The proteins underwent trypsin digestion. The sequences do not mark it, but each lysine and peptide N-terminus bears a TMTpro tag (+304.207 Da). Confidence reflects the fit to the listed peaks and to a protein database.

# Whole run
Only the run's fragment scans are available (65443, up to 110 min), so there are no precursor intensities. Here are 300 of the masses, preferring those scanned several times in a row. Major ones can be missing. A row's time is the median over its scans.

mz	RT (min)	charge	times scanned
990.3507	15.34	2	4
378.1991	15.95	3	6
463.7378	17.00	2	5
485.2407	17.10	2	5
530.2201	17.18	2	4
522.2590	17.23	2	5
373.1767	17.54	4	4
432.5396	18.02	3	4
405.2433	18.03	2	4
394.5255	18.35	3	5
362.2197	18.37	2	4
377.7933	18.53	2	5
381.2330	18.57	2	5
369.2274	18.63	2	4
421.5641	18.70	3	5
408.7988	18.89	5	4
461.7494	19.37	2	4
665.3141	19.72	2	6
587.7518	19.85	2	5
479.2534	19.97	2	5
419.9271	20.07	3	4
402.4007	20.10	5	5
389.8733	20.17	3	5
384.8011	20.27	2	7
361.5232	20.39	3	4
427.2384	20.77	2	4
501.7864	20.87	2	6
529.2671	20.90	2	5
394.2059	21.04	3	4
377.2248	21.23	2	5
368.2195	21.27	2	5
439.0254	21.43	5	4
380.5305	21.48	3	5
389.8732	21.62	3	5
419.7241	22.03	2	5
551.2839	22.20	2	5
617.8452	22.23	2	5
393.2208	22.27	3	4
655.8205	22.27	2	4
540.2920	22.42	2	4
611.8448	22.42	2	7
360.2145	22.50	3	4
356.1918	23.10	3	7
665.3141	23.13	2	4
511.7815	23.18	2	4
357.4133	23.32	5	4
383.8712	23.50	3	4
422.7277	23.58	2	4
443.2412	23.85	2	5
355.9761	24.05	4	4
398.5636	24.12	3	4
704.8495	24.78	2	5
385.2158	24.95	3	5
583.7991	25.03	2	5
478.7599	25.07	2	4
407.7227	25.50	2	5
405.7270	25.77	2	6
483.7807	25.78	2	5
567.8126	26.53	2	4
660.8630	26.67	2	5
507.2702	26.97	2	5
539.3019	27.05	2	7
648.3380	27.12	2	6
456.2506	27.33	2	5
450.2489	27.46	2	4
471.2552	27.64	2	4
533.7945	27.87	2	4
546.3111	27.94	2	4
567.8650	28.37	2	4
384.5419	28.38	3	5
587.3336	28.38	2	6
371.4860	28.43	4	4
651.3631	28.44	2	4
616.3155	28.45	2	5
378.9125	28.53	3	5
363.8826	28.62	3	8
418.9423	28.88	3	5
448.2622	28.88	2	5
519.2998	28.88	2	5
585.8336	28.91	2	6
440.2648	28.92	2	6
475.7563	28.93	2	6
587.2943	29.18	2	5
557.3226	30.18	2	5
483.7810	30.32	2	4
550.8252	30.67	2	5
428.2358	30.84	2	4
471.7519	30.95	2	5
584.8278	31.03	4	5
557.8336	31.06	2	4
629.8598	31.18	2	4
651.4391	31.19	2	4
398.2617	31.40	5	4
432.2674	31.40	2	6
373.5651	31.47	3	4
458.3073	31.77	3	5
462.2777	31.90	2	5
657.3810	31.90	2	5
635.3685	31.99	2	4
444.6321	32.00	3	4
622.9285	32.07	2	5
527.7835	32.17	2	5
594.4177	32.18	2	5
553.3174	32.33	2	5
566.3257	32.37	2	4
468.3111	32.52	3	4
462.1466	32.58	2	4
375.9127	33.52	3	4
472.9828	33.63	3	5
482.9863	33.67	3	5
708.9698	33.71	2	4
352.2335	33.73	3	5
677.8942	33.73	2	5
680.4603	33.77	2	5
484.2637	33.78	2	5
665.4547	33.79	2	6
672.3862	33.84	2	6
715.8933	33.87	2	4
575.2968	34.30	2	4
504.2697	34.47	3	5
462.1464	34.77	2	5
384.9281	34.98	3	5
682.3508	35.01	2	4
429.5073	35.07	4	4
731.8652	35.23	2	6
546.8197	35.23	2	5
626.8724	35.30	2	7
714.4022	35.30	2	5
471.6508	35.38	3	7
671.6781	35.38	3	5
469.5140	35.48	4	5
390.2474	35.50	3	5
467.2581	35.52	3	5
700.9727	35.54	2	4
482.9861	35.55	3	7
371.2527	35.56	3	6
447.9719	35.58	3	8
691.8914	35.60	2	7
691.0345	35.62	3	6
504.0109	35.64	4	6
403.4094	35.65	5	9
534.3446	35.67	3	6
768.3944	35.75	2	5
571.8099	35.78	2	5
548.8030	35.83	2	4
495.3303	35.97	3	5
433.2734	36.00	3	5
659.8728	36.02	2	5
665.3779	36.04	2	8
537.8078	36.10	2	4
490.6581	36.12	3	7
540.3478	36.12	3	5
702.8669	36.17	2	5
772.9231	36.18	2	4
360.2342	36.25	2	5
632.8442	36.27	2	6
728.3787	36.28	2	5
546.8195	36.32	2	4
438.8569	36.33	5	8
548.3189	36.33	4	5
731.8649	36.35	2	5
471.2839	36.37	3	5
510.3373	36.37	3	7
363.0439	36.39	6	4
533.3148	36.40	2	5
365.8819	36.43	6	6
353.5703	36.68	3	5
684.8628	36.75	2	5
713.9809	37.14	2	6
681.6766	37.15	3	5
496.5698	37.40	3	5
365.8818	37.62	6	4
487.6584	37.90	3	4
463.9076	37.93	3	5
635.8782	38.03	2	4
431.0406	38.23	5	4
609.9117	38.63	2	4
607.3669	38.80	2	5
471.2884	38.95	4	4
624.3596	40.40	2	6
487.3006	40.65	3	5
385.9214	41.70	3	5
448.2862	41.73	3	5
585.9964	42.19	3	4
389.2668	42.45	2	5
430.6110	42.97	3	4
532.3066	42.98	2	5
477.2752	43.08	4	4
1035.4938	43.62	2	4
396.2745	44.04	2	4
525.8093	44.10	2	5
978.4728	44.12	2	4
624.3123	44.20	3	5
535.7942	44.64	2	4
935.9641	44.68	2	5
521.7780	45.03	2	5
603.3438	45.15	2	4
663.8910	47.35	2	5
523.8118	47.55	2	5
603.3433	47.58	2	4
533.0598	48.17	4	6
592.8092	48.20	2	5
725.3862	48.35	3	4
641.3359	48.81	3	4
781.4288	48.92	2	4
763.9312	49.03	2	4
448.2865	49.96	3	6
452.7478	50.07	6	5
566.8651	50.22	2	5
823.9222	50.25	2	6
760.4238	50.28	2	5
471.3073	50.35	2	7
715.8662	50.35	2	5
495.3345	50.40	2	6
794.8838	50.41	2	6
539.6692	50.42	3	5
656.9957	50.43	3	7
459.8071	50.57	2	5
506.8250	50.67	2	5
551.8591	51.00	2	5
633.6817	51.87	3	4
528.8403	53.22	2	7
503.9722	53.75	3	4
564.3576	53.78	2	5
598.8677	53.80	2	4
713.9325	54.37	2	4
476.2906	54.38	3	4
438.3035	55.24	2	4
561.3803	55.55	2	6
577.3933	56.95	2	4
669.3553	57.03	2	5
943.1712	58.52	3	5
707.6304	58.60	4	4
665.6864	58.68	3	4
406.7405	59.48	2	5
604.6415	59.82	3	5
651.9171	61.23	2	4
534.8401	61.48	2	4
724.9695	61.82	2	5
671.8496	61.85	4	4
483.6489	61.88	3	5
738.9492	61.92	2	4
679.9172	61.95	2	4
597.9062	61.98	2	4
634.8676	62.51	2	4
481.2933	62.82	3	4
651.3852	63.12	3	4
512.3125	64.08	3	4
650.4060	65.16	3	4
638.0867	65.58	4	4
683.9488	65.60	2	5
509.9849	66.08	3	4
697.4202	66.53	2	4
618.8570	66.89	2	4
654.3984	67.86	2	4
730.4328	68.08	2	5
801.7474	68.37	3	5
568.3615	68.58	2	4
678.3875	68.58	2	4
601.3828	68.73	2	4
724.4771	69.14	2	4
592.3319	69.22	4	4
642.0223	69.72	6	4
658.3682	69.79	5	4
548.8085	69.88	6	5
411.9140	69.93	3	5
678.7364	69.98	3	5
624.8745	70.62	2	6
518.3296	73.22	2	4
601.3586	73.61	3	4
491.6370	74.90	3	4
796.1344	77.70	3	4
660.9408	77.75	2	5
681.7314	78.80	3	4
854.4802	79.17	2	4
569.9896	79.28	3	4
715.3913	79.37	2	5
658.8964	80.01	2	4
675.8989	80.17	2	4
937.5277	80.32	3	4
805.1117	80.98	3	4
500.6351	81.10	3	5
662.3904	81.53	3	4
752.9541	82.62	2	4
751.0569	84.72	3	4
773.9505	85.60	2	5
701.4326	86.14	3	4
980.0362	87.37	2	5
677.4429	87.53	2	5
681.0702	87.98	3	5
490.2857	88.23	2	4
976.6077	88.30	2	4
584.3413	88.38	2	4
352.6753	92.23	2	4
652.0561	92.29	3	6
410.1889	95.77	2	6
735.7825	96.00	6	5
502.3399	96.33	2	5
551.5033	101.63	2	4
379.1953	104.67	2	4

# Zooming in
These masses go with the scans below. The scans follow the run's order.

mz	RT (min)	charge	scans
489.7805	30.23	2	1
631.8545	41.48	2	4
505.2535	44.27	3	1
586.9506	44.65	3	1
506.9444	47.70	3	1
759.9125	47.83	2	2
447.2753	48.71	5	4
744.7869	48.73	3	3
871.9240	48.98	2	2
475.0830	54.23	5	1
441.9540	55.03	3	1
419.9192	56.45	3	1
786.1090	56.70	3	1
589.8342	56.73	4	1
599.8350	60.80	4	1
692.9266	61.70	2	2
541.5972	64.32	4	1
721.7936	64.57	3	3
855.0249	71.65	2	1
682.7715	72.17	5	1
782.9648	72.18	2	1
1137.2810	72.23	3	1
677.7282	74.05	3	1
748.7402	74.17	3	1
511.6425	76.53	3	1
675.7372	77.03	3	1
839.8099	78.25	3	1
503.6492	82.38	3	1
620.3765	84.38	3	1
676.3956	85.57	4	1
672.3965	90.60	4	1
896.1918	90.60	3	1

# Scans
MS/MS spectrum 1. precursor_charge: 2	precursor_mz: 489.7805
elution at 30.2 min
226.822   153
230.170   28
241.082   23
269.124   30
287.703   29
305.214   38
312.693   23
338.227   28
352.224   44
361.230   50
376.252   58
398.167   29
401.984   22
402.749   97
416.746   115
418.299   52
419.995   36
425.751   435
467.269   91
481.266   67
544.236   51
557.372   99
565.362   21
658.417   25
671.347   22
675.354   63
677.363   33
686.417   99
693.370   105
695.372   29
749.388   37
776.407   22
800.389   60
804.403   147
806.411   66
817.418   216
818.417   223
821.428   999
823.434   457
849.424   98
Hits: not identified

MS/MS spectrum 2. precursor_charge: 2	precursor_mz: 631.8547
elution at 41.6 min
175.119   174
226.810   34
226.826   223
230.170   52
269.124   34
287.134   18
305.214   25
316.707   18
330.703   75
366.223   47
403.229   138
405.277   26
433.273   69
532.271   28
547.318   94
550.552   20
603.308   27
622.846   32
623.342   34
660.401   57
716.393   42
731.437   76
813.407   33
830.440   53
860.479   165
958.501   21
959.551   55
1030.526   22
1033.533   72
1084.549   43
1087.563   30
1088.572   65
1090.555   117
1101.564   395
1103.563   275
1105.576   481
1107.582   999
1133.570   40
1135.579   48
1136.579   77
Hits: {"QNLAQ[Deamidated]VER": "99%"}
Peak identities:
- 175.119: y(1)
- 287.134: y(2)-NH3
- 305.214: tag ion
- 403.229: y(3)
- 405.277: a(1)
- 433.273: b(1)
- 532.271: y(4)
- 547.318: b(2)
- 603.308: y(5)
- 622.846: precursor-H2O^2+
- 623.342: precursor-NH3^2+
- 660.401: b(3)
- 716.393: y(6)
- 731.437: b(4)
- 813.407: y(7)-NH3
- 830.440: y(7)
- 860.479: b(5)
- 959.551: b(6)

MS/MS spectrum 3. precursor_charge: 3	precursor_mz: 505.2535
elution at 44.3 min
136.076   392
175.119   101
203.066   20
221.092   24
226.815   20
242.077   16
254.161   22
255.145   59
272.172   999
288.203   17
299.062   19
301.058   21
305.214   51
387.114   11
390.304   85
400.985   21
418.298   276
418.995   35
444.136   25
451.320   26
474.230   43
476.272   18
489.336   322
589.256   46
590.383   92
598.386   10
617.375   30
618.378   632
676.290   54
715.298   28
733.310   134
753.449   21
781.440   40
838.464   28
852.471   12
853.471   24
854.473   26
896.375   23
Hits: {"IAEYGSDSDPR": "99%"}
Peak identities:
- 136.076: immonium Y
- 175.119: y(1)
- 203.066: int. SD
- 221.092: int. YG
- 254.161: y(2)-H2O
- 255.145: y(2)-NH3
- 272.172: y(2)
- 305.214: tag ion
- 390.304: a(1)
- 418.298: b(1)
- 474.230: y(4)
- 489.336: b(2)
- 589.256: y(5)
- 590.383: a(3)
- 618.378: b(3)
- 676.290: y(6)
- 715.298: y(7)-H2O
- 733.310: y(7)
- 753.449: a(4)
- 781.440: b(4)
- 838.464: b(5)
- 896.375: y(8)

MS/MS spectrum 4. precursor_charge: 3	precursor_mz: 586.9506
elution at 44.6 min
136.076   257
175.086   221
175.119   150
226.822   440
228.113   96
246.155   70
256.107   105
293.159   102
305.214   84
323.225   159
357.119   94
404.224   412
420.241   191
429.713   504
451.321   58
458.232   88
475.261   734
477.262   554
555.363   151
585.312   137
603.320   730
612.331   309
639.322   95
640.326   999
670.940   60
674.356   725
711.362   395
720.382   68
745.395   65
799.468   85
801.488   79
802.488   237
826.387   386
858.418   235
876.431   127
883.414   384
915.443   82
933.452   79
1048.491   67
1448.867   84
Hits: {"DGYADGW[Oxidation]AQAGTAR": "90%"}
Peak identities:
- 136.076: immonium Y
- 175.119: y(1)
- 246.155: y(2)
- 293.159: y(6)-H2O^2+
- 305.214: tag ion
- 404.224: y(4)
- 420.241: b(1)
- 429.713: y(8)-H2O^2+
- 458.232: y(5)-NH3
- 475.261: y(5)
- 477.262: b(2)
- 585.312: y(6)-H2O
- 603.320: y(6)
- 612.331: a(3)
- 640.326: b(3)
- 674.356: y(7)
- 711.362: b(4)
- 826.387: b(5)
- 858.418: y(8)-H2O
- 876.431: y(8)
- 883.414: b(6)
- 915.443: y(9)-H2O
- 933.452: y(9)

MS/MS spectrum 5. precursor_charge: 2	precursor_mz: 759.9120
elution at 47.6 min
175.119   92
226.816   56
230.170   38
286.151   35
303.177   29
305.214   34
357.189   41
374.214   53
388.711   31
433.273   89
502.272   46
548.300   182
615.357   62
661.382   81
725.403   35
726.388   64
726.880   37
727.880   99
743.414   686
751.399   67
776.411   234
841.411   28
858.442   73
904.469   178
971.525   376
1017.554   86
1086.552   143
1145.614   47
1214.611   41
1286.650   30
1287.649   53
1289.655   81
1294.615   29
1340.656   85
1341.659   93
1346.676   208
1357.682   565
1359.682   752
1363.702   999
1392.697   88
Hits: {"QDLDQLQAGAR": "99%"}
Peak identities:
- 175.119: y(1)
- 286.151: y(3)-NH3
- 303.177: y(3)
- 305.214: tag ion
- 357.189: y(4)-NH3
- 374.214: y(4)
- 433.273: b(1)
- 502.272: y(5)
- 548.300: b(2)
- 615.357: y(6)
- 661.382: b(3)
- 726.388: y(7)-NH3
- 743.414: y(7)
- 751.399: precursor-NH3^2+
- 776.411: b(4)
- 841.411: y(8)-NH3
- 858.442: y(8)
- 904.469: b(5)
- 971.525: y(9)
- 1017.554: b(6)
- 1086.552: y(10)
- 1145.614: b(7)

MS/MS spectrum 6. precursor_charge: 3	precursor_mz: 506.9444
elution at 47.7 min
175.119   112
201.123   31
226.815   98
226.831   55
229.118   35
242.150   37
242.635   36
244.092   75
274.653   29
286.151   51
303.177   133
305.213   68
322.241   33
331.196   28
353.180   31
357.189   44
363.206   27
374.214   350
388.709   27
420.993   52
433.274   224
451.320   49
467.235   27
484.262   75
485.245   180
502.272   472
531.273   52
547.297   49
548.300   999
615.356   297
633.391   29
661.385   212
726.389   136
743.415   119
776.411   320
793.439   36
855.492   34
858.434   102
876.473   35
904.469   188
Same neutral mass as scan 5, in a different charge state and at about the same time. Shared peaks include that scan's b(5), y(1), y(3), y(4), y(5), y(6), y(7) and y(8).
Hits: {"QDLDQLQAGAR": "99%"}
Peak identities:
- 175.119: y(1)
- 201.123: int. DL-CO
- 229.118: int. DL
- 242.150: int. QL
- 244.092: int. DQ
- 286.151: y(3)-NH3
- 303.177: y(3)
- 305.213: tag ion
- 357.189: y(4)-NH3
- 374.214: y(4)
- 433.274: b(1)
- 485.245: y(5)-NH3
- 502.272: y(5)
- 531.273: b(2)-NH3
- 548.300: b(2)
- 615.356: y(6)
- 633.391: a(3)
- 661.385: b(3)
- 726.389: y(7)-NH3
- 743.415: y(7)
- 776.411: b(4)
- 858.434: y(8)
- 876.473: a(5)
- 904.469: b(5)

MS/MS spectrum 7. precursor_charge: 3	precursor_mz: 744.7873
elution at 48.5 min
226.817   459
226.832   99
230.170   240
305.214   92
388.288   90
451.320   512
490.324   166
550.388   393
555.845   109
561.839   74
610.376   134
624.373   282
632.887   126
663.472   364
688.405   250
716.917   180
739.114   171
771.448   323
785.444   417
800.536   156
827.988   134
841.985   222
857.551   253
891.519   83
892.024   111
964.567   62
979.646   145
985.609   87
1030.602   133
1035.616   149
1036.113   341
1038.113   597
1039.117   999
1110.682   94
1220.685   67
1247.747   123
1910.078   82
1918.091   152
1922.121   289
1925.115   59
Hits: {"KLEMHQGHLVK": "99%"}
Peak identities:
- 305.214: tag ion
- 451.320: y(1)
- 490.324: b(3)^2+
- 550.388: y(2)
- 555.845: b(4)^2+
- 561.839: y(7)^2+
- 624.373: b(5)^2+
- 663.472: y(3)
- 688.405: b(6)^2+
- 716.917: b(7)^2+
- 739.114: precursor-NH3^3+
- 785.444: b(8)^2+
- 800.536: y(4)
- 841.985: b(9)^2+
- 857.551: y(5)
- 891.519: b(10)^2+
- 892.024: b(10)^2+ isotope
- 979.646: b(3)
- 985.609: y(6)
- 1110.682: b(4)
- 1247.747: b(5)

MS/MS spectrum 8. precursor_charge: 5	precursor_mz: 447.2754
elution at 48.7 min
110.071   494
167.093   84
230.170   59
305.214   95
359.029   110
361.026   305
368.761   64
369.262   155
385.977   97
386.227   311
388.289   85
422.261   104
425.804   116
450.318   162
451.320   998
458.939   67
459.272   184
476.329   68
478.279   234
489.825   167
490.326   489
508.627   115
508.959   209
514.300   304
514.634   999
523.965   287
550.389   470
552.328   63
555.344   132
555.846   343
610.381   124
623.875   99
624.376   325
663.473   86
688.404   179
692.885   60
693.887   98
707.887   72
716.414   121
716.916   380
The same neutral mass as scan 7, at another charge and at about the same time. The peaks in common include scan 7's b(3)^2+, b(4)^2+, b(5)^2+, b(6)^2+, b(7)^2+, y(1), y(2) and y(3).
Hits: {"KLEMHQGHLVK": "99%"}
Peak identities:
- 110.071: immonium H
- 305.214: tag ion
- 369.262: b(1)^2+
- 425.804: b(2)^2+
- 451.320: y(1)
- 459.272: b(6)^3+
- 478.279: b(7)^3+
- 490.326: b(3)^2+
- 523.965: b(8)^3+
- 550.389: y(2)
- 555.846: b(4)^2+
- 624.376: b(5)^2+
- 663.473: y(3)
- 688.404: b(6)^2+
- 716.916: b(7)^2+

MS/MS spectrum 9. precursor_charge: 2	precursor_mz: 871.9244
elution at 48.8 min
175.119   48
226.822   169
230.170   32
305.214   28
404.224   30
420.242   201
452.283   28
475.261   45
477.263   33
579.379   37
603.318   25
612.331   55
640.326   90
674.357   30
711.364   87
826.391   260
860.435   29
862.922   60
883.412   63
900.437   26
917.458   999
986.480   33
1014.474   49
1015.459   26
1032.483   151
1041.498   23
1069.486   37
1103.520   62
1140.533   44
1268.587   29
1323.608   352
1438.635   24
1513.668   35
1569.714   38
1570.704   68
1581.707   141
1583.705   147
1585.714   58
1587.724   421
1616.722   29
Compared with scan 4, the neutral mass is about 16.00 Da lighter. The peaks in common include scan 4's b(4), b(5), b(6), y(1), y(4), y(5), y(6) and y(7). Moved by the same mass: scan 4's y(8) to 860.435, y(9) to 917.458.
Hits: {"DGYADGWAQAGTAR": "99%"}
Peak identities:
- 175.119: y(1)
- 305.214: tag ion
- 404.224: y(4)
- 420.242: b(1)
- 475.261: y(5)
- 477.263: b(2)
- 603.318: y(6)
- 612.331: a(3)
- 640.326: b(3)
- 674.357: y(7)
- 711.364: b(4)
- 826.391: b(5)
- 860.435: y(8)
- 862.922: precursor-H2O^2+
- 883.412: b(6)
- 900.437: y(9)-NH3
- 917.458: y(9)
- 1014.474: y(10)-H2O
- 1015.459: y(10)-NH3
- 1032.483: y(10)
- 1041.498: a(7)
- 1069.486: b(7)
- 1103.520: y(11)
- 1140.533: b(8)
- 1268.587: b(9)
- 1323.608: y(13)

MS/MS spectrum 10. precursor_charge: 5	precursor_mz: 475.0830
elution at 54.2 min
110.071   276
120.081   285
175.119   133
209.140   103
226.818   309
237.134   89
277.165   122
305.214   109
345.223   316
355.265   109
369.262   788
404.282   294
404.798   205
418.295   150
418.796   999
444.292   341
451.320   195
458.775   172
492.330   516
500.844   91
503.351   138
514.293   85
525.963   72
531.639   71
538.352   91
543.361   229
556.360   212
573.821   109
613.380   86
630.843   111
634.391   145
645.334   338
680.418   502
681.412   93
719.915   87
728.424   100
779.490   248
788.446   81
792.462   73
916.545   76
Hits: {"KVFQNTEHVHVVGLR": "99%"}
Peak identities:
- 110.071: immonium H
- 120.081: immonium F
- 175.119: y(1)
- 209.140: int. HV-CO
- 237.134: int. HV
- 305.214: tag ion
- 345.223: y(3)
- 369.262: b(1)^2+
- 418.796: b(2)^2+
- 444.292: y(4)
- 458.775: y(8)^2+
- 492.330: b(3)^2+
- 514.293: y(9)-H2O^2+
- 531.639: b(8)^3+
- 543.361: y(5)
- 556.360: b(4)^2+
- 573.821: y(10)^2+
- 613.380: b(5)^2+
- 630.843: y(11)^2+
- 680.418: y(6)
- 719.915: b(7)-NH3^2+
- 728.424: b(7)^2+
- 779.490: y(7)
- 788.446: b(8)-NH3^2+
- 916.545: y(8)

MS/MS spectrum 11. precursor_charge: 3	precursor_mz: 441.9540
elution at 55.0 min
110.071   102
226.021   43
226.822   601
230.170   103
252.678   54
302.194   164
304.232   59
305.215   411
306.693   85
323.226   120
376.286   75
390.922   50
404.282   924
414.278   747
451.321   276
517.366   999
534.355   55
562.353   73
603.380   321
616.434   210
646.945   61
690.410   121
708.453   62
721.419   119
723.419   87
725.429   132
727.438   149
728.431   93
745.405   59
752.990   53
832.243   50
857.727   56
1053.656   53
Hits: unassigned

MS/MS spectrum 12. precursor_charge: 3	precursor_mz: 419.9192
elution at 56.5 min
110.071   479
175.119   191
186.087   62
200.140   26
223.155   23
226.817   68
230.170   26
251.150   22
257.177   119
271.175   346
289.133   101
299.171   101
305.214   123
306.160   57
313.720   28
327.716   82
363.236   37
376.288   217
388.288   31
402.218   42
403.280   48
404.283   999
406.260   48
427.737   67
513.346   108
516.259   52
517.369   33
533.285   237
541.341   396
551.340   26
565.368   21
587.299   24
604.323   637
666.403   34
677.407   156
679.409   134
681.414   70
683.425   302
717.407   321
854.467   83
Hits: {"VHLANIMR": "99%"}
Peak identities:
- 110.071: immonium H
- 175.119: y(1)
- 186.087: int. AN
- 223.155: int. HL-CO
- 251.150: int. HL
- 271.175: b(2)^2+
- 289.133: y(2)-NH3
- 299.171: int. LAN
- 305.214: tag ion
- 306.160: y(2)
- 327.716: b(3)^2+
- 363.236: b(4)^2+
- 376.288: a(1)
- 402.218: y(3)-NH3
- 404.283: b(1)
- 427.737: y(7)^2+
- 513.346: a(2)
- 516.259: y(4)-NH3
- 533.285: y(4)
- 541.341: b(2)
- 587.299: y(5)-NH3
- 604.323: y(5)
- 717.407: y(6)
- 854.467: y(7)

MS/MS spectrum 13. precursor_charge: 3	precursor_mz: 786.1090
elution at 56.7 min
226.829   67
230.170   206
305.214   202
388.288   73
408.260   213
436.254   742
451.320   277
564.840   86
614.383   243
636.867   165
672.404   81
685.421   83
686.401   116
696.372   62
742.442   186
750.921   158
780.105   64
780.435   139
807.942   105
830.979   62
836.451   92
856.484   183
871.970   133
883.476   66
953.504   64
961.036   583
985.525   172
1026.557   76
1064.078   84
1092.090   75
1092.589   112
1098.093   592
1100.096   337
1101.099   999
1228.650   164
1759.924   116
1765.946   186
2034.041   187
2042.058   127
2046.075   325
Hits: {"MPYKGSVENGAYK": "99%"}
Peak identities:
- 305.214: tag ion
- 408.260: a(1)
- 436.254: b(1)
- 451.320: y(1)
- 564.840: b(4)^2+
- 614.383: y(2)
- 636.867: b(6)^2+
- 685.421: y(3)
- 686.401: b(7)^2+
- 696.372: b(3)
- 742.442: y(4)
- 750.921: b(8)^2+
- 780.105: precursor-H2O^3+
- 780.435: precursor-NH3^3+
- 807.942: b(9)^2+
- 830.979: y(10)^2+
- 836.451: b(10)^2+
- 856.484: y(5)
- 871.970: b(11)^2+
- 953.504: b(12)^2+
- 961.036: y(12)^2+
- 985.525: y(6)
- 1228.650: y(9)

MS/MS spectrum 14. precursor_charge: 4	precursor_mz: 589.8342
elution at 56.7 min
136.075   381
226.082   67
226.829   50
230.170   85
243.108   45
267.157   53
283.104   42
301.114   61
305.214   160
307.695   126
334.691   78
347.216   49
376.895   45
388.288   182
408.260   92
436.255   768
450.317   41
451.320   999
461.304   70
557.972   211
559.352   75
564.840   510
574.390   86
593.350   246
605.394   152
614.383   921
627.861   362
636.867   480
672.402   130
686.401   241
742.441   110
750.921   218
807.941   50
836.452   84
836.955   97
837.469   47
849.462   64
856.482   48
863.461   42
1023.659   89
Same neutral mass as scan 13, in a different charge state and at about the same time. Recurring here: that scan's b(7)^2+, b(8)^2+, b(9)^2+, b(10)^2+, y(1), y(2), y(4) and y(5).
Hits: {"MPYKGSVENGAYK": "99%"}
Peak identities:
- 136.075: immonium Y
- 243.108: int. NGA
- 283.104: int. ENG-H2O
- 301.114: int. ENG
- 305.214: tag ion
- 307.695: y(2)^2+
- 408.260: a(1)
- 436.255: b(1)
- 451.320: y(1)
- 564.840: b(4)^2+
- 593.350: b(5)^2+
- 614.383: y(2)
- 627.861: b(6)-H2O^2+
- 636.867: b(6)^2+
- 686.401: b(7)^2+
- 742.441: y(4)
- 750.921: b(8)^2+
- 807.941: b(9)^2+
- 836.452: b(10)^2+
- 836.955: b(10)^2+ isotope
- 856.482: y(5)
- 863.461: b(11)-NH3^2+

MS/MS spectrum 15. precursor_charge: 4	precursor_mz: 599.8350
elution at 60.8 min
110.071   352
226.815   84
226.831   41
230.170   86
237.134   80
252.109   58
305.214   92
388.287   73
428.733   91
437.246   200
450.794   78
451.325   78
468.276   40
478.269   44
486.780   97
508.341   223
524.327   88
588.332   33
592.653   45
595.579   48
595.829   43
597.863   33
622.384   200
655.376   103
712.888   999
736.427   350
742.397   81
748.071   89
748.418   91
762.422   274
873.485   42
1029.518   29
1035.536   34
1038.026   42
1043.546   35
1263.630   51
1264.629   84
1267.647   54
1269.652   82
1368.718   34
Hits: {"YKFFDDVHNNGK": "99%"}
Peak identities:
- 110.071: immonium H
- 237.134: int. VH
- 252.109: int. HN
- 305.214: tag ion
- 428.733: y(5)-NH3^2+
- 437.246: y(5)^2+
- 450.794: b(2)^2+
- 468.276: b(1)
- 478.269: y(6)-NH3^2+
- 486.780: y(6)^2+
- 508.341: y(2)
- 524.327: b(3)^2+
- 595.579: precursor-NH3^4+
- 595.829: precursor-NH3^4+ isotope
- 597.863: b(4)^2+
- 622.384: y(3)
- 655.376: b(5)^2+
- 712.888: b(6)^2+
- 736.427: y(4)
- 762.422: b(7)^2+
- 873.485: y(5)

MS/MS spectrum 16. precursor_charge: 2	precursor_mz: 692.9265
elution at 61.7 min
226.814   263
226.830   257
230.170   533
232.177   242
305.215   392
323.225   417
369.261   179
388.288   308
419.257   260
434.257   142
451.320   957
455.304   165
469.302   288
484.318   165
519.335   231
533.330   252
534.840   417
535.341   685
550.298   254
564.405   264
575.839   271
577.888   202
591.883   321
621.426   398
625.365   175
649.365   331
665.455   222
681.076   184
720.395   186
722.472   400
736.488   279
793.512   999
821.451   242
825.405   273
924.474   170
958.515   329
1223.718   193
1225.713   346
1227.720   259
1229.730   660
Hits: {"NMVATLK": "99%"}
Peak identities:
- 305.215: tag ion
- 419.257: b(1)
- 451.320: y(1)
- 550.298: b(2)
- 564.405: y(2)
- 649.365: b(3)
- 665.455: y(3)
- 736.488: y(4)
- 821.451: b(5)

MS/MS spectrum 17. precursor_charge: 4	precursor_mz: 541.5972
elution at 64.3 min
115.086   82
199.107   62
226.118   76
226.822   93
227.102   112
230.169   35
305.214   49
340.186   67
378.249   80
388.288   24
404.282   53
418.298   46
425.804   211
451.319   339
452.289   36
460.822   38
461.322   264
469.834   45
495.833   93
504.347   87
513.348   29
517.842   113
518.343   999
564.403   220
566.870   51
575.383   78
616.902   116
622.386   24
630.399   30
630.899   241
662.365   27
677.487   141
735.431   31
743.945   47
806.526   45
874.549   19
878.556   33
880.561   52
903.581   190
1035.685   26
Hits: {"LKANPQPELLK": "99%"}
Peak identities:
- 199.107: int. PE-CO
- 226.118: int. PQ
- 227.102: int. PE
- 305.214: tag ion
- 340.186: int. PEL
- 418.298: b(1)
- 425.804: b(2)^2+
- 451.319: y(1)
- 461.322: b(3)^2+
- 504.347: int. KA
- 518.343: b(4)^2+
- 564.403: y(2)
- 566.870: b(5)^2+
- 622.386: b(6)-NH3^2+
- 630.899: b(6)^2+
- 677.487: y(3)
- 735.431: b(8)-NH3^2+
- 743.945: b(8)^2+
- 806.526: y(4)
- 903.581: y(5)
- 1035.685: b(4)

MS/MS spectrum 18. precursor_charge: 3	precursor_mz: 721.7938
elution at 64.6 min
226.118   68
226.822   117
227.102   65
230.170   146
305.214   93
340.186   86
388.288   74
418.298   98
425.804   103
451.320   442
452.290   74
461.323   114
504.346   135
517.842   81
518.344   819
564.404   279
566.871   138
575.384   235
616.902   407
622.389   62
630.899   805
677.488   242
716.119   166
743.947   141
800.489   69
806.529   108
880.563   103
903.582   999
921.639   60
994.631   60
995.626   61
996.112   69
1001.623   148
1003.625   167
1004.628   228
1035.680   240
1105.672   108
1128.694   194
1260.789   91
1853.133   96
The same neutral mass as scan 17, at another charge and at about the same time. Recurring here: that scan's b(5)^2+, b(6)^2+, b(8)^2+, y(1), y(2), y(3), y(4) and y(5).
Hits: {"LKANPQPELLK": "99%"}
Peak identities:
- 226.118: int. PQ
- 227.102: int. PE
- 305.214: tag ion
- 340.186: int. PEL
- 418.298: b(1)
- 425.804: b(2)^2+
- 451.320: y(1)
- 461.323: b(3)^2+
- 504.346: int. KA
- 518.344: b(4)^2+
- 564.404: y(2)
- 566.871: b(5)^2+
- 622.389: b(6)-NH3^2+
- 630.899: b(6)^2+
- 677.488: y(3)
- 716.119: precursor-NH3^3+
- 743.947: b(8)^2+
- 800.489: b(9)^2+
- 806.529: y(4)
- 903.582: y(5)
- 921.639: b(3)
- 1035.680: b(4)
- 1128.694: y(7)
- 1260.789: b(6)

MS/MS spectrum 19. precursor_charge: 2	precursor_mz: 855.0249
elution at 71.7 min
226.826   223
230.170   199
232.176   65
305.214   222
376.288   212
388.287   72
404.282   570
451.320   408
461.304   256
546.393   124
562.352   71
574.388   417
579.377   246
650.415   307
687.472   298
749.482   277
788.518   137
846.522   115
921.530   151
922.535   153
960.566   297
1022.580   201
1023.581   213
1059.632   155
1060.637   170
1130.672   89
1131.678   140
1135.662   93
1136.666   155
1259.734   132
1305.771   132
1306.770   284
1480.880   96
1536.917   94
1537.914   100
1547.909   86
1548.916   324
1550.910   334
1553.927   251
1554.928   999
Hits: {"VGLLTGDVAQK": "99%"}
Peak identities:
- 305.214: tag ion
- 376.288: a(1)
- 404.282: b(1)
- 451.320: y(1)
- 461.304: b(2)
- 546.393: a(3)
- 562.352: y(2)-NH3
- 574.388: b(3)
- 579.377: y(2)
- 650.415: y(3)
- 687.472: b(4)
- 749.482: y(4)
- 788.518: b(5)
- 921.530: y(6)
- 922.535: y(6) isotope
- 960.566: b(7)
- 1022.580: y(7)
- 1023.581: y(7) isotope
- 1059.632: b(8)
- 1060.637: b(8) isotope
- 1130.672: b(9)
- 1135.662: y(8)
- 1305.771: y(10)

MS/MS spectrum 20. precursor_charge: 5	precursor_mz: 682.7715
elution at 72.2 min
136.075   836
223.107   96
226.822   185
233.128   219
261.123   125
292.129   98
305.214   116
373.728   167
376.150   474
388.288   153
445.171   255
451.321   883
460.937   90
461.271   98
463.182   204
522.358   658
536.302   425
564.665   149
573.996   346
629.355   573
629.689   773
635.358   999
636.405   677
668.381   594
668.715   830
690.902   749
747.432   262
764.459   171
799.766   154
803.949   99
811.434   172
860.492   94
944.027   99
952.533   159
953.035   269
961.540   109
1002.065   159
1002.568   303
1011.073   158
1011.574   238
Hits: {"FIMDKHPEITTVPYDSYQNAK": "99%"}
Peak identities:
- 136.075: immonium Y
- 233.128: int. PY-CO
- 261.123: int. PY
- 292.129: int. YQ
- 305.214: tag ion
- 376.150: int. PYD
- 451.321: y(1)
- 460.937: b(6)^3+
- 461.271: b(6)^3+ isotope
- 463.182: int. PYDS
- 522.358: y(2)
- 536.302: b(8)^3+
- 573.996: b(9)^3+
- 636.405: y(3)
- 690.902: b(6)^2+
- 747.432: y(4)-NH3
- 764.459: y(4)
- 803.949: b(8)^2+
- 811.434: b(4)
- 860.492: b(9)^2+
- 952.533: b(11)-H2O^2+
- 953.035: b(11)-NH3^2+
- 961.540: b(11)^2+
- 1002.065: b(12)-H2O^2+
- 1002.568: b(12)-NH3^2+
- 1011.073: b(12)^2+
- 1011.574: b(12)^2+ isotope

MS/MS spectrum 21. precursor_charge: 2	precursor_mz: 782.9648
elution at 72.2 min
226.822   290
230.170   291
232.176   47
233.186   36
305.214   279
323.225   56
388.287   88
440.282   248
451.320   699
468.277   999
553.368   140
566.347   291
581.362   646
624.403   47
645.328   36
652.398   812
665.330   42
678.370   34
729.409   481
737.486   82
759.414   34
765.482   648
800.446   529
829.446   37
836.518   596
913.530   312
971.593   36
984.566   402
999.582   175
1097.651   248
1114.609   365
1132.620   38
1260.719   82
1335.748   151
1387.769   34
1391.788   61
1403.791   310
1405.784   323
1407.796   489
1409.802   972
Hits: {"YIALAYDK": "99%"}
Peak identities:
- 305.214: tag ion
- 440.282: a(1)
- 451.320: y(1)
- 468.277: b(1)
- 553.368: a(2)
- 566.347: y(2)
- 581.362: b(2)
- 624.403: a(3)
- 652.398: b(3)
- 729.409: y(3)
- 737.486: a(4)
- 765.482: b(4)
- 800.446: y(4)
- 836.518: b(5)
- 913.530: y(5)
- 971.593: a(6)
- 984.566: y(6)
- 999.582: b(6)
- 1097.651: y(7)
- 1114.609: b(7)

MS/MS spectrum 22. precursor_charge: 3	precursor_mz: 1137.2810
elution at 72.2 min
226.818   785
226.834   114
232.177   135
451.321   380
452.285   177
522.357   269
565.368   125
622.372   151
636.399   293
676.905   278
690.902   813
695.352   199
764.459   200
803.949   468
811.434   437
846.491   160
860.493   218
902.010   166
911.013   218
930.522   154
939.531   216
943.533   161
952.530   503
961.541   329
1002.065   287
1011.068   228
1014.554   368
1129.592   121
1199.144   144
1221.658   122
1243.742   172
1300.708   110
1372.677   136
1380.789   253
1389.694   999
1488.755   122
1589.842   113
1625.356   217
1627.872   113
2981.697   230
The same neutral mass as scan 20, in a different charge state and at about the same time. The peaks in common include that scan's b(8)^2+, b(9)^2+, b(11)^2+, b(12)^2+, y(1), y(2), y(3) and y(4).
Hits: {"FIMDKHPEITTVPYDSYQNAK": "99%"}
Peak identities:
- 451.321: y(1)
- 452.285: b(1)
- 522.357: y(2)
- 565.368: b(2)
- 622.372: b(5)^2+
- 636.399: y(3)
- 690.902: b(6)^2+
- 695.352: y(9)^2+
- 764.459: y(4)
- 803.949: b(8)^2+
- 811.434: b(4)
- 860.493: b(9)^2+
- 902.010: b(10)-H2O^2+
- 911.013: b(10)^2+
- 952.530: b(11)-H2O^2+
- 961.541: b(11)^2+
- 1002.065: b(12)-H2O^2+
- 1011.068: b(12)^2+
- 1014.554: y(6)
- 1129.592: y(7)
- 1243.742: b(5)
- 1372.677: y(9)-NH3
- 1380.789: b(6)
- 1389.694: y(9)
- 1488.755: y(10)

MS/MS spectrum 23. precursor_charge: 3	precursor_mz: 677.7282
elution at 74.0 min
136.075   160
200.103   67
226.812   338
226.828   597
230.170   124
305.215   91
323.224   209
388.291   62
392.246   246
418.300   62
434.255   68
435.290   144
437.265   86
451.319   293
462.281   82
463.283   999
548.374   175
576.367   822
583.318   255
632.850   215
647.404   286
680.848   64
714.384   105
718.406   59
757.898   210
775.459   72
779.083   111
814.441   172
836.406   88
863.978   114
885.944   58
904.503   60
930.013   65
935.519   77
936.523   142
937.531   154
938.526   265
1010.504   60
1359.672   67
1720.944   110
Hits: no confident match

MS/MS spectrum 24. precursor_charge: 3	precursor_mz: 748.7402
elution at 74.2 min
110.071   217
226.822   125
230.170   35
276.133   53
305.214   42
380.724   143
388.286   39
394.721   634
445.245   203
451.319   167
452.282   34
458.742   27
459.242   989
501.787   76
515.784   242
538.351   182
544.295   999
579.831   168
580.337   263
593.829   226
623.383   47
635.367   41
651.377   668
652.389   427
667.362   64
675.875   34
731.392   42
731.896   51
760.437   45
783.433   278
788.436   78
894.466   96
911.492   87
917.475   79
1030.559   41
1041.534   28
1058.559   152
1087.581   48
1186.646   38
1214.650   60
Hits: {"FGAAHELGVFQMNSK": "99%"}
Peak identities:
- 110.071: immonium H
- 276.133: int. FQ
- 305.214: tag ion
- 394.721: b(5)^2+
- 451.319: y(1)
- 452.282: b(1)
- 459.242: b(6)^2+
- 515.784: b(7)^2+
- 538.351: y(2)
- 544.295: b(8)^2+
- 580.337: b(3)
- 593.829: b(9)^2+
- 623.383: a(4)
- 635.367: y(3)-NH3
- 651.377: b(4)
- 652.389: y(3)
- 667.362: b(10)^2+
- 731.392: b(11)^2+
- 731.896: b(11)^2+ isotope
- 760.437: a(5)
- 783.433: y(4)
- 788.436: b(5)
- 894.466: y(5)-NH3
- 911.492: y(5)
- 917.475: b(6)
- 1030.559: b(7)
- 1041.534: y(6)-NH3
- 1058.559: y(6)
- 1087.581: b(8)
- 1186.646: b(9)
- 1214.650: y(8)

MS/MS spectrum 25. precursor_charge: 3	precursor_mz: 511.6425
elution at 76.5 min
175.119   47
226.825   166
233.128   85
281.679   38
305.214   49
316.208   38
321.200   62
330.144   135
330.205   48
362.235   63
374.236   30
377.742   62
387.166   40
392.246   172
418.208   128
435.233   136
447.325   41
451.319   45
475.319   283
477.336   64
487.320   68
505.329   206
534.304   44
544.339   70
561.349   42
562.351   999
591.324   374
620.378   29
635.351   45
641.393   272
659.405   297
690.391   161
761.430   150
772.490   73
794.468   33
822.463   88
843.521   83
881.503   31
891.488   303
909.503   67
Hits: {"GLPSLAVGVPYR": "90%", "GLSPLAVGVPYR": "10%"}
Two adjacent residues could be the other way round.
Peak identities, taking the likeliest candidate:
- 175.119: y(1)
- 305.214: tag ion
- 362.235: b(1)
- 418.208: y(3)-NH3
- 435.233: y(3)
- 447.325: a(2)
- 475.319: b(2)
- 534.304: y(4)
- 591.324: y(5)
- 641.393: b(4)-H2O
- 659.405: b(4)
- 690.391: y(6)
- 761.430: y(7)
- 772.490: b(5)
- 843.521: b(6)

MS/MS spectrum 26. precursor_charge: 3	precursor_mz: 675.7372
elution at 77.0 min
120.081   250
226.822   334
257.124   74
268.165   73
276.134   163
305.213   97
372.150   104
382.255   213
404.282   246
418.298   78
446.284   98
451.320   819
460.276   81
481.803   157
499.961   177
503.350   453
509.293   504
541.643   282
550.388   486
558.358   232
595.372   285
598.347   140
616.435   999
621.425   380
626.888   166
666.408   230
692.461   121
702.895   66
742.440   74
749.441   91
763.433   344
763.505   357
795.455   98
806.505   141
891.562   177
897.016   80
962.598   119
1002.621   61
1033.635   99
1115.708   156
Hits: {"VVLFQAAN[Deamidated]ANAAVK": "95%"}
Peak identities:
- 120.081: immonium F
- 257.124: int. ANA
- 276.134: int. FQ
- 305.213: tag ion
- 372.150: int. AN[Deamidated]AN
- 404.282: b(1)
- 451.320: y(1)
- 503.350: b(2)
- 550.388: y(2)
- 616.435: b(3)
- 621.425: y(3)
- 692.461: y(4)
- 763.505: b(4)
- 806.505: y(5)
- 891.562: b(5)
- 962.598: b(6)
- 1033.635: b(7)

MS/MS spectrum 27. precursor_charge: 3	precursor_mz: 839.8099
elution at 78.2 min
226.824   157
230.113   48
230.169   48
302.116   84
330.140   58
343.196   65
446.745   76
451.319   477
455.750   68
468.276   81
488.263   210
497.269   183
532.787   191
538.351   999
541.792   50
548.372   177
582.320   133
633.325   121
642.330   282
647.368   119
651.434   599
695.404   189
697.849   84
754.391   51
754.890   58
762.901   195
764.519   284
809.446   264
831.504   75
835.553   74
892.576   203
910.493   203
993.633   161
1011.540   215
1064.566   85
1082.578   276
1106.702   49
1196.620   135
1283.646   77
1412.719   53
Hits: {"YNLNTTANSQLTGALLSK": "99%"}
Peak identities:
- 230.113: int. TGA
- 330.140: int. NSQ
- 343.196: int. QLT
- 451.319: y(1)
- 468.276: b(1)
- 538.351: y(2)
- 582.320: b(2)
- 651.434: y(3)
- 695.404: b(3)
- 764.519: y(4)
- 809.446: b(4)
- 835.553: y(5)
- 892.576: y(6)
- 910.493: b(5)
- 993.633: y(7)
- 1011.540: b(6)
- 1064.566: b(7)-H2O
- 1082.578: b(7)
- 1106.702: y(8)
- 1196.620: b(8)
- 1283.646: b(9)

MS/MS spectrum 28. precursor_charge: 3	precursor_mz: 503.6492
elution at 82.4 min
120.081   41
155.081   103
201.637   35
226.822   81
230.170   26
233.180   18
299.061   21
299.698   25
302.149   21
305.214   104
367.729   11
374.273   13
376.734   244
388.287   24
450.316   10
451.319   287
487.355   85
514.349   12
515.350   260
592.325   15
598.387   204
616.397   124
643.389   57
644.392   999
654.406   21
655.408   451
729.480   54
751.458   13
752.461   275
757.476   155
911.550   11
Hits: {"PIEIPGFK": "99%"}
Peak identities:
- 120.081: immonium F
- 155.081: int. PG
- 299.698: y(2)^2+
- 302.149: int. PGF
- 305.214: tag ion
- 374.273: a(1)
- 376.734: y(4)^2+
- 451.319: y(1)
- 487.355: a(2)
- 515.350: b(2)
- 598.387: y(2)
- 616.397: a(3)
- 644.392: b(3)
- 655.408: y(3)
- 729.480: a(4)
- 752.461: y(4)
- 757.476: b(4)
- 911.550: b(6)

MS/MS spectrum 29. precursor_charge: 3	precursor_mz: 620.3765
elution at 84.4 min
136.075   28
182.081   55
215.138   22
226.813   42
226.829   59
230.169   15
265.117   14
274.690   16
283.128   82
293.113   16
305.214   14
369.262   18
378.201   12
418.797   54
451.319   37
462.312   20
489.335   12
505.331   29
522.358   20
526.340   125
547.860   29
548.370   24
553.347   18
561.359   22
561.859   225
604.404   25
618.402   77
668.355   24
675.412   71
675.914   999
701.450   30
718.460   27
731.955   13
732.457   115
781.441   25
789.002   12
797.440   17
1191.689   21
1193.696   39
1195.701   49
Hits: {"KVSQALDILTY": "99%"}
Peak identities:
- 136.075: immonium Y
- 182.081: y(1)
- 215.138: int. LT
- 265.117: y(2)-H2O
- 283.128: y(2)
- 305.214: tag ion
- 369.262: b(1)^2+
- 378.201: y(3)-H2O
- 418.797: b(2)^2+
- 462.312: b(3)^2+
- 526.340: b(4)^2+
- 553.347: b(5)-NH3^2+
- 561.859: b(5)^2+
- 618.402: b(6)^2+
- 675.914: b(7)^2+
- 732.457: b(8)^2+
- 789.002: b(9)^2+

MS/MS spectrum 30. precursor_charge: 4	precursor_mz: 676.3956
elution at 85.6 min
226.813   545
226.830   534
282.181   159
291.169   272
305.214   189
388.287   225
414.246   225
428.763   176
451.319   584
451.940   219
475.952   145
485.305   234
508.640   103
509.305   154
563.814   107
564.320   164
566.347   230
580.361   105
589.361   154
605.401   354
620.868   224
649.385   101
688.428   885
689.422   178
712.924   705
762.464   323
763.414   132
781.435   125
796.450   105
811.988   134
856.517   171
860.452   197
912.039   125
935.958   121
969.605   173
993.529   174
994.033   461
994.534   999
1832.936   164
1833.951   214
Hits: {"M[Oxidation]NKEILAVVEAVSNEK": "99%"}
Peak identities:
- 305.214: tag ion
- 451.319: y(1)
- 564.320: b(4)^2+
- 580.361: y(2)
- 620.868: b(5)^2+
- 712.924: b(7)^2+
- 762.464: b(8)^2+
- 781.435: y(4)
- 811.988: b(9)^2+
- 912.039: b(11)^2+

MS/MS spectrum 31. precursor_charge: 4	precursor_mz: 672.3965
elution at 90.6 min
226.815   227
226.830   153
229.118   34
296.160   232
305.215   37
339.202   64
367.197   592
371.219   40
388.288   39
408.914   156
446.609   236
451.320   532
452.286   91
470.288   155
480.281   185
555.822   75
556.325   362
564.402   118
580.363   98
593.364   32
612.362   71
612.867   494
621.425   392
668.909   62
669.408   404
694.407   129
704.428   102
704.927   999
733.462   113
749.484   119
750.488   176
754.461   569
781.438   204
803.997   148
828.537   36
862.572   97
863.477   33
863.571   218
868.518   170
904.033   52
Compared with scan 30, the neutral mass is about 16.00 Da lighter. Shared peaks include scan 30's y(1), y(2) and y(4). Shifted by that mass, divided by the ion's charge: scan 30's b(4)^2+ to 556.325, b(5)^2+ to 612.867, b(7)^2+ to 704.927, b(8)^2+ to 754.461, b(9)^2+ to 803.997.
Hits: {"MNKEILAVVEAVSNEK": "99%"}
Peak identities:
- 229.118: int. VE
- 305.215: tag ion
- 451.320: y(1)
- 556.325: b(4)^2+
- 580.363: y(2)
- 612.867: b(5)^2+
- 669.408: b(6)^2+
- 694.407: y(3)
- 704.927: b(7)^2+
- 754.461: b(8)^2+
- 781.438: y(4)
- 803.997: b(9)^2+
- 863.477: y(5)-NH3
- 868.518: b(10)^2+
- 904.033: b(11)^2+

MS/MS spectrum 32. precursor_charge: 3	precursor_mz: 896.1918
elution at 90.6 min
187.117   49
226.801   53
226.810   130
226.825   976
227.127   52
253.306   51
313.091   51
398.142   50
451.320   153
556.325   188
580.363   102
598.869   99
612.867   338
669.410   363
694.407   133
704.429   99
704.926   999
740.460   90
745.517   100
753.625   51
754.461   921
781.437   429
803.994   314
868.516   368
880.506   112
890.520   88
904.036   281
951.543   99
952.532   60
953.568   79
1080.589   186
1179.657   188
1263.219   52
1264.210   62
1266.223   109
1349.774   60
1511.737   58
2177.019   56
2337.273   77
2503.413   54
Same neutral mass as scan 31, in a different charge state and at about the same time. Recurring here: that scan's b(8)^2+, b(9)^2+, b(10)^2+, b(11)^2+, y(1), y(2), y(3) and y(4).
Hits: {"MNKEILAVVEAVSNEK": "99%"}
Peak identities:
- 451.320: y(1)
- 556.325: b(4)^2+
- 580.363: y(2)
- 612.867: b(5)^2+
- 669.410: b(6)^2+
- 694.407: y(3)
- 704.926: b(7)^2+
- 754.461: b(8)^2+
- 781.437: y(4)
- 803.994: b(9)^2+
- 868.516: b(10)^2+
- 880.506: y(5)
- 890.520: precursor-NH3^3+
- 904.036: b(11)^2+
- 951.543: y(6)
- 953.568: b(12)^2+
- 1080.589: y(7)
- 1179.657: y(8)

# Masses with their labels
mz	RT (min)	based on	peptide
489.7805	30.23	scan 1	unlabelled
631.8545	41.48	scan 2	QNLAQ[Deamidated]VER
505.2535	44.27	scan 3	IAEYGSDSDPR
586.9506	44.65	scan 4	DGYADGW[Oxidation]AQAGTAR
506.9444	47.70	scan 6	QDLDQLQAGAR
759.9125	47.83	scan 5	QDLDQLQAGAR
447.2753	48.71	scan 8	KLEMHQGHLVK
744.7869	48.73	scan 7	KLEMHQGHLVK
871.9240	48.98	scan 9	DGYADGWAQAGTAR
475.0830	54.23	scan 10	KVFQNTEHVHVVGLR
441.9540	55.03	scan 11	unlabelled
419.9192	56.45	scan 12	VHLANIMR
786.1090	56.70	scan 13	MPYKGSVENGAYK
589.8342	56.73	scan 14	MPYKGSVENGAYK
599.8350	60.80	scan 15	YKFFDDVHNNGK
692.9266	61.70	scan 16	NMVATLK
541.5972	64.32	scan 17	LKANPQPELLK
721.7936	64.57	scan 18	LKANPQPELLK
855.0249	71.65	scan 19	VGLLTGDVAQK
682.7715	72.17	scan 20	FIMDKHPEITTVPYDSYQNAK
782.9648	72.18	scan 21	YIALAYDK
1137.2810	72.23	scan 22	FIMDKHPEITTVPYDSYQNAK
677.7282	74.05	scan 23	unlabelled
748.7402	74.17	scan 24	FGAAHELGVFQMNSK
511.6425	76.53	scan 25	GLPSLAVGVPYR
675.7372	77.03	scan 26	VVLFQAAN[Deamidated]ANAAVK
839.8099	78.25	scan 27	YNLNTTANSQLTGALLSK
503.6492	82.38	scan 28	PIEIPGFK
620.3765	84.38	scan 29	KVSQALDILTY
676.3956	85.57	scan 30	M[Oxidation]NKEILAVVEAVSNEK
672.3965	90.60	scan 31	MNKEILAVVEAVSNEK
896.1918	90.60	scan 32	MNKEILAVVEAVSNEK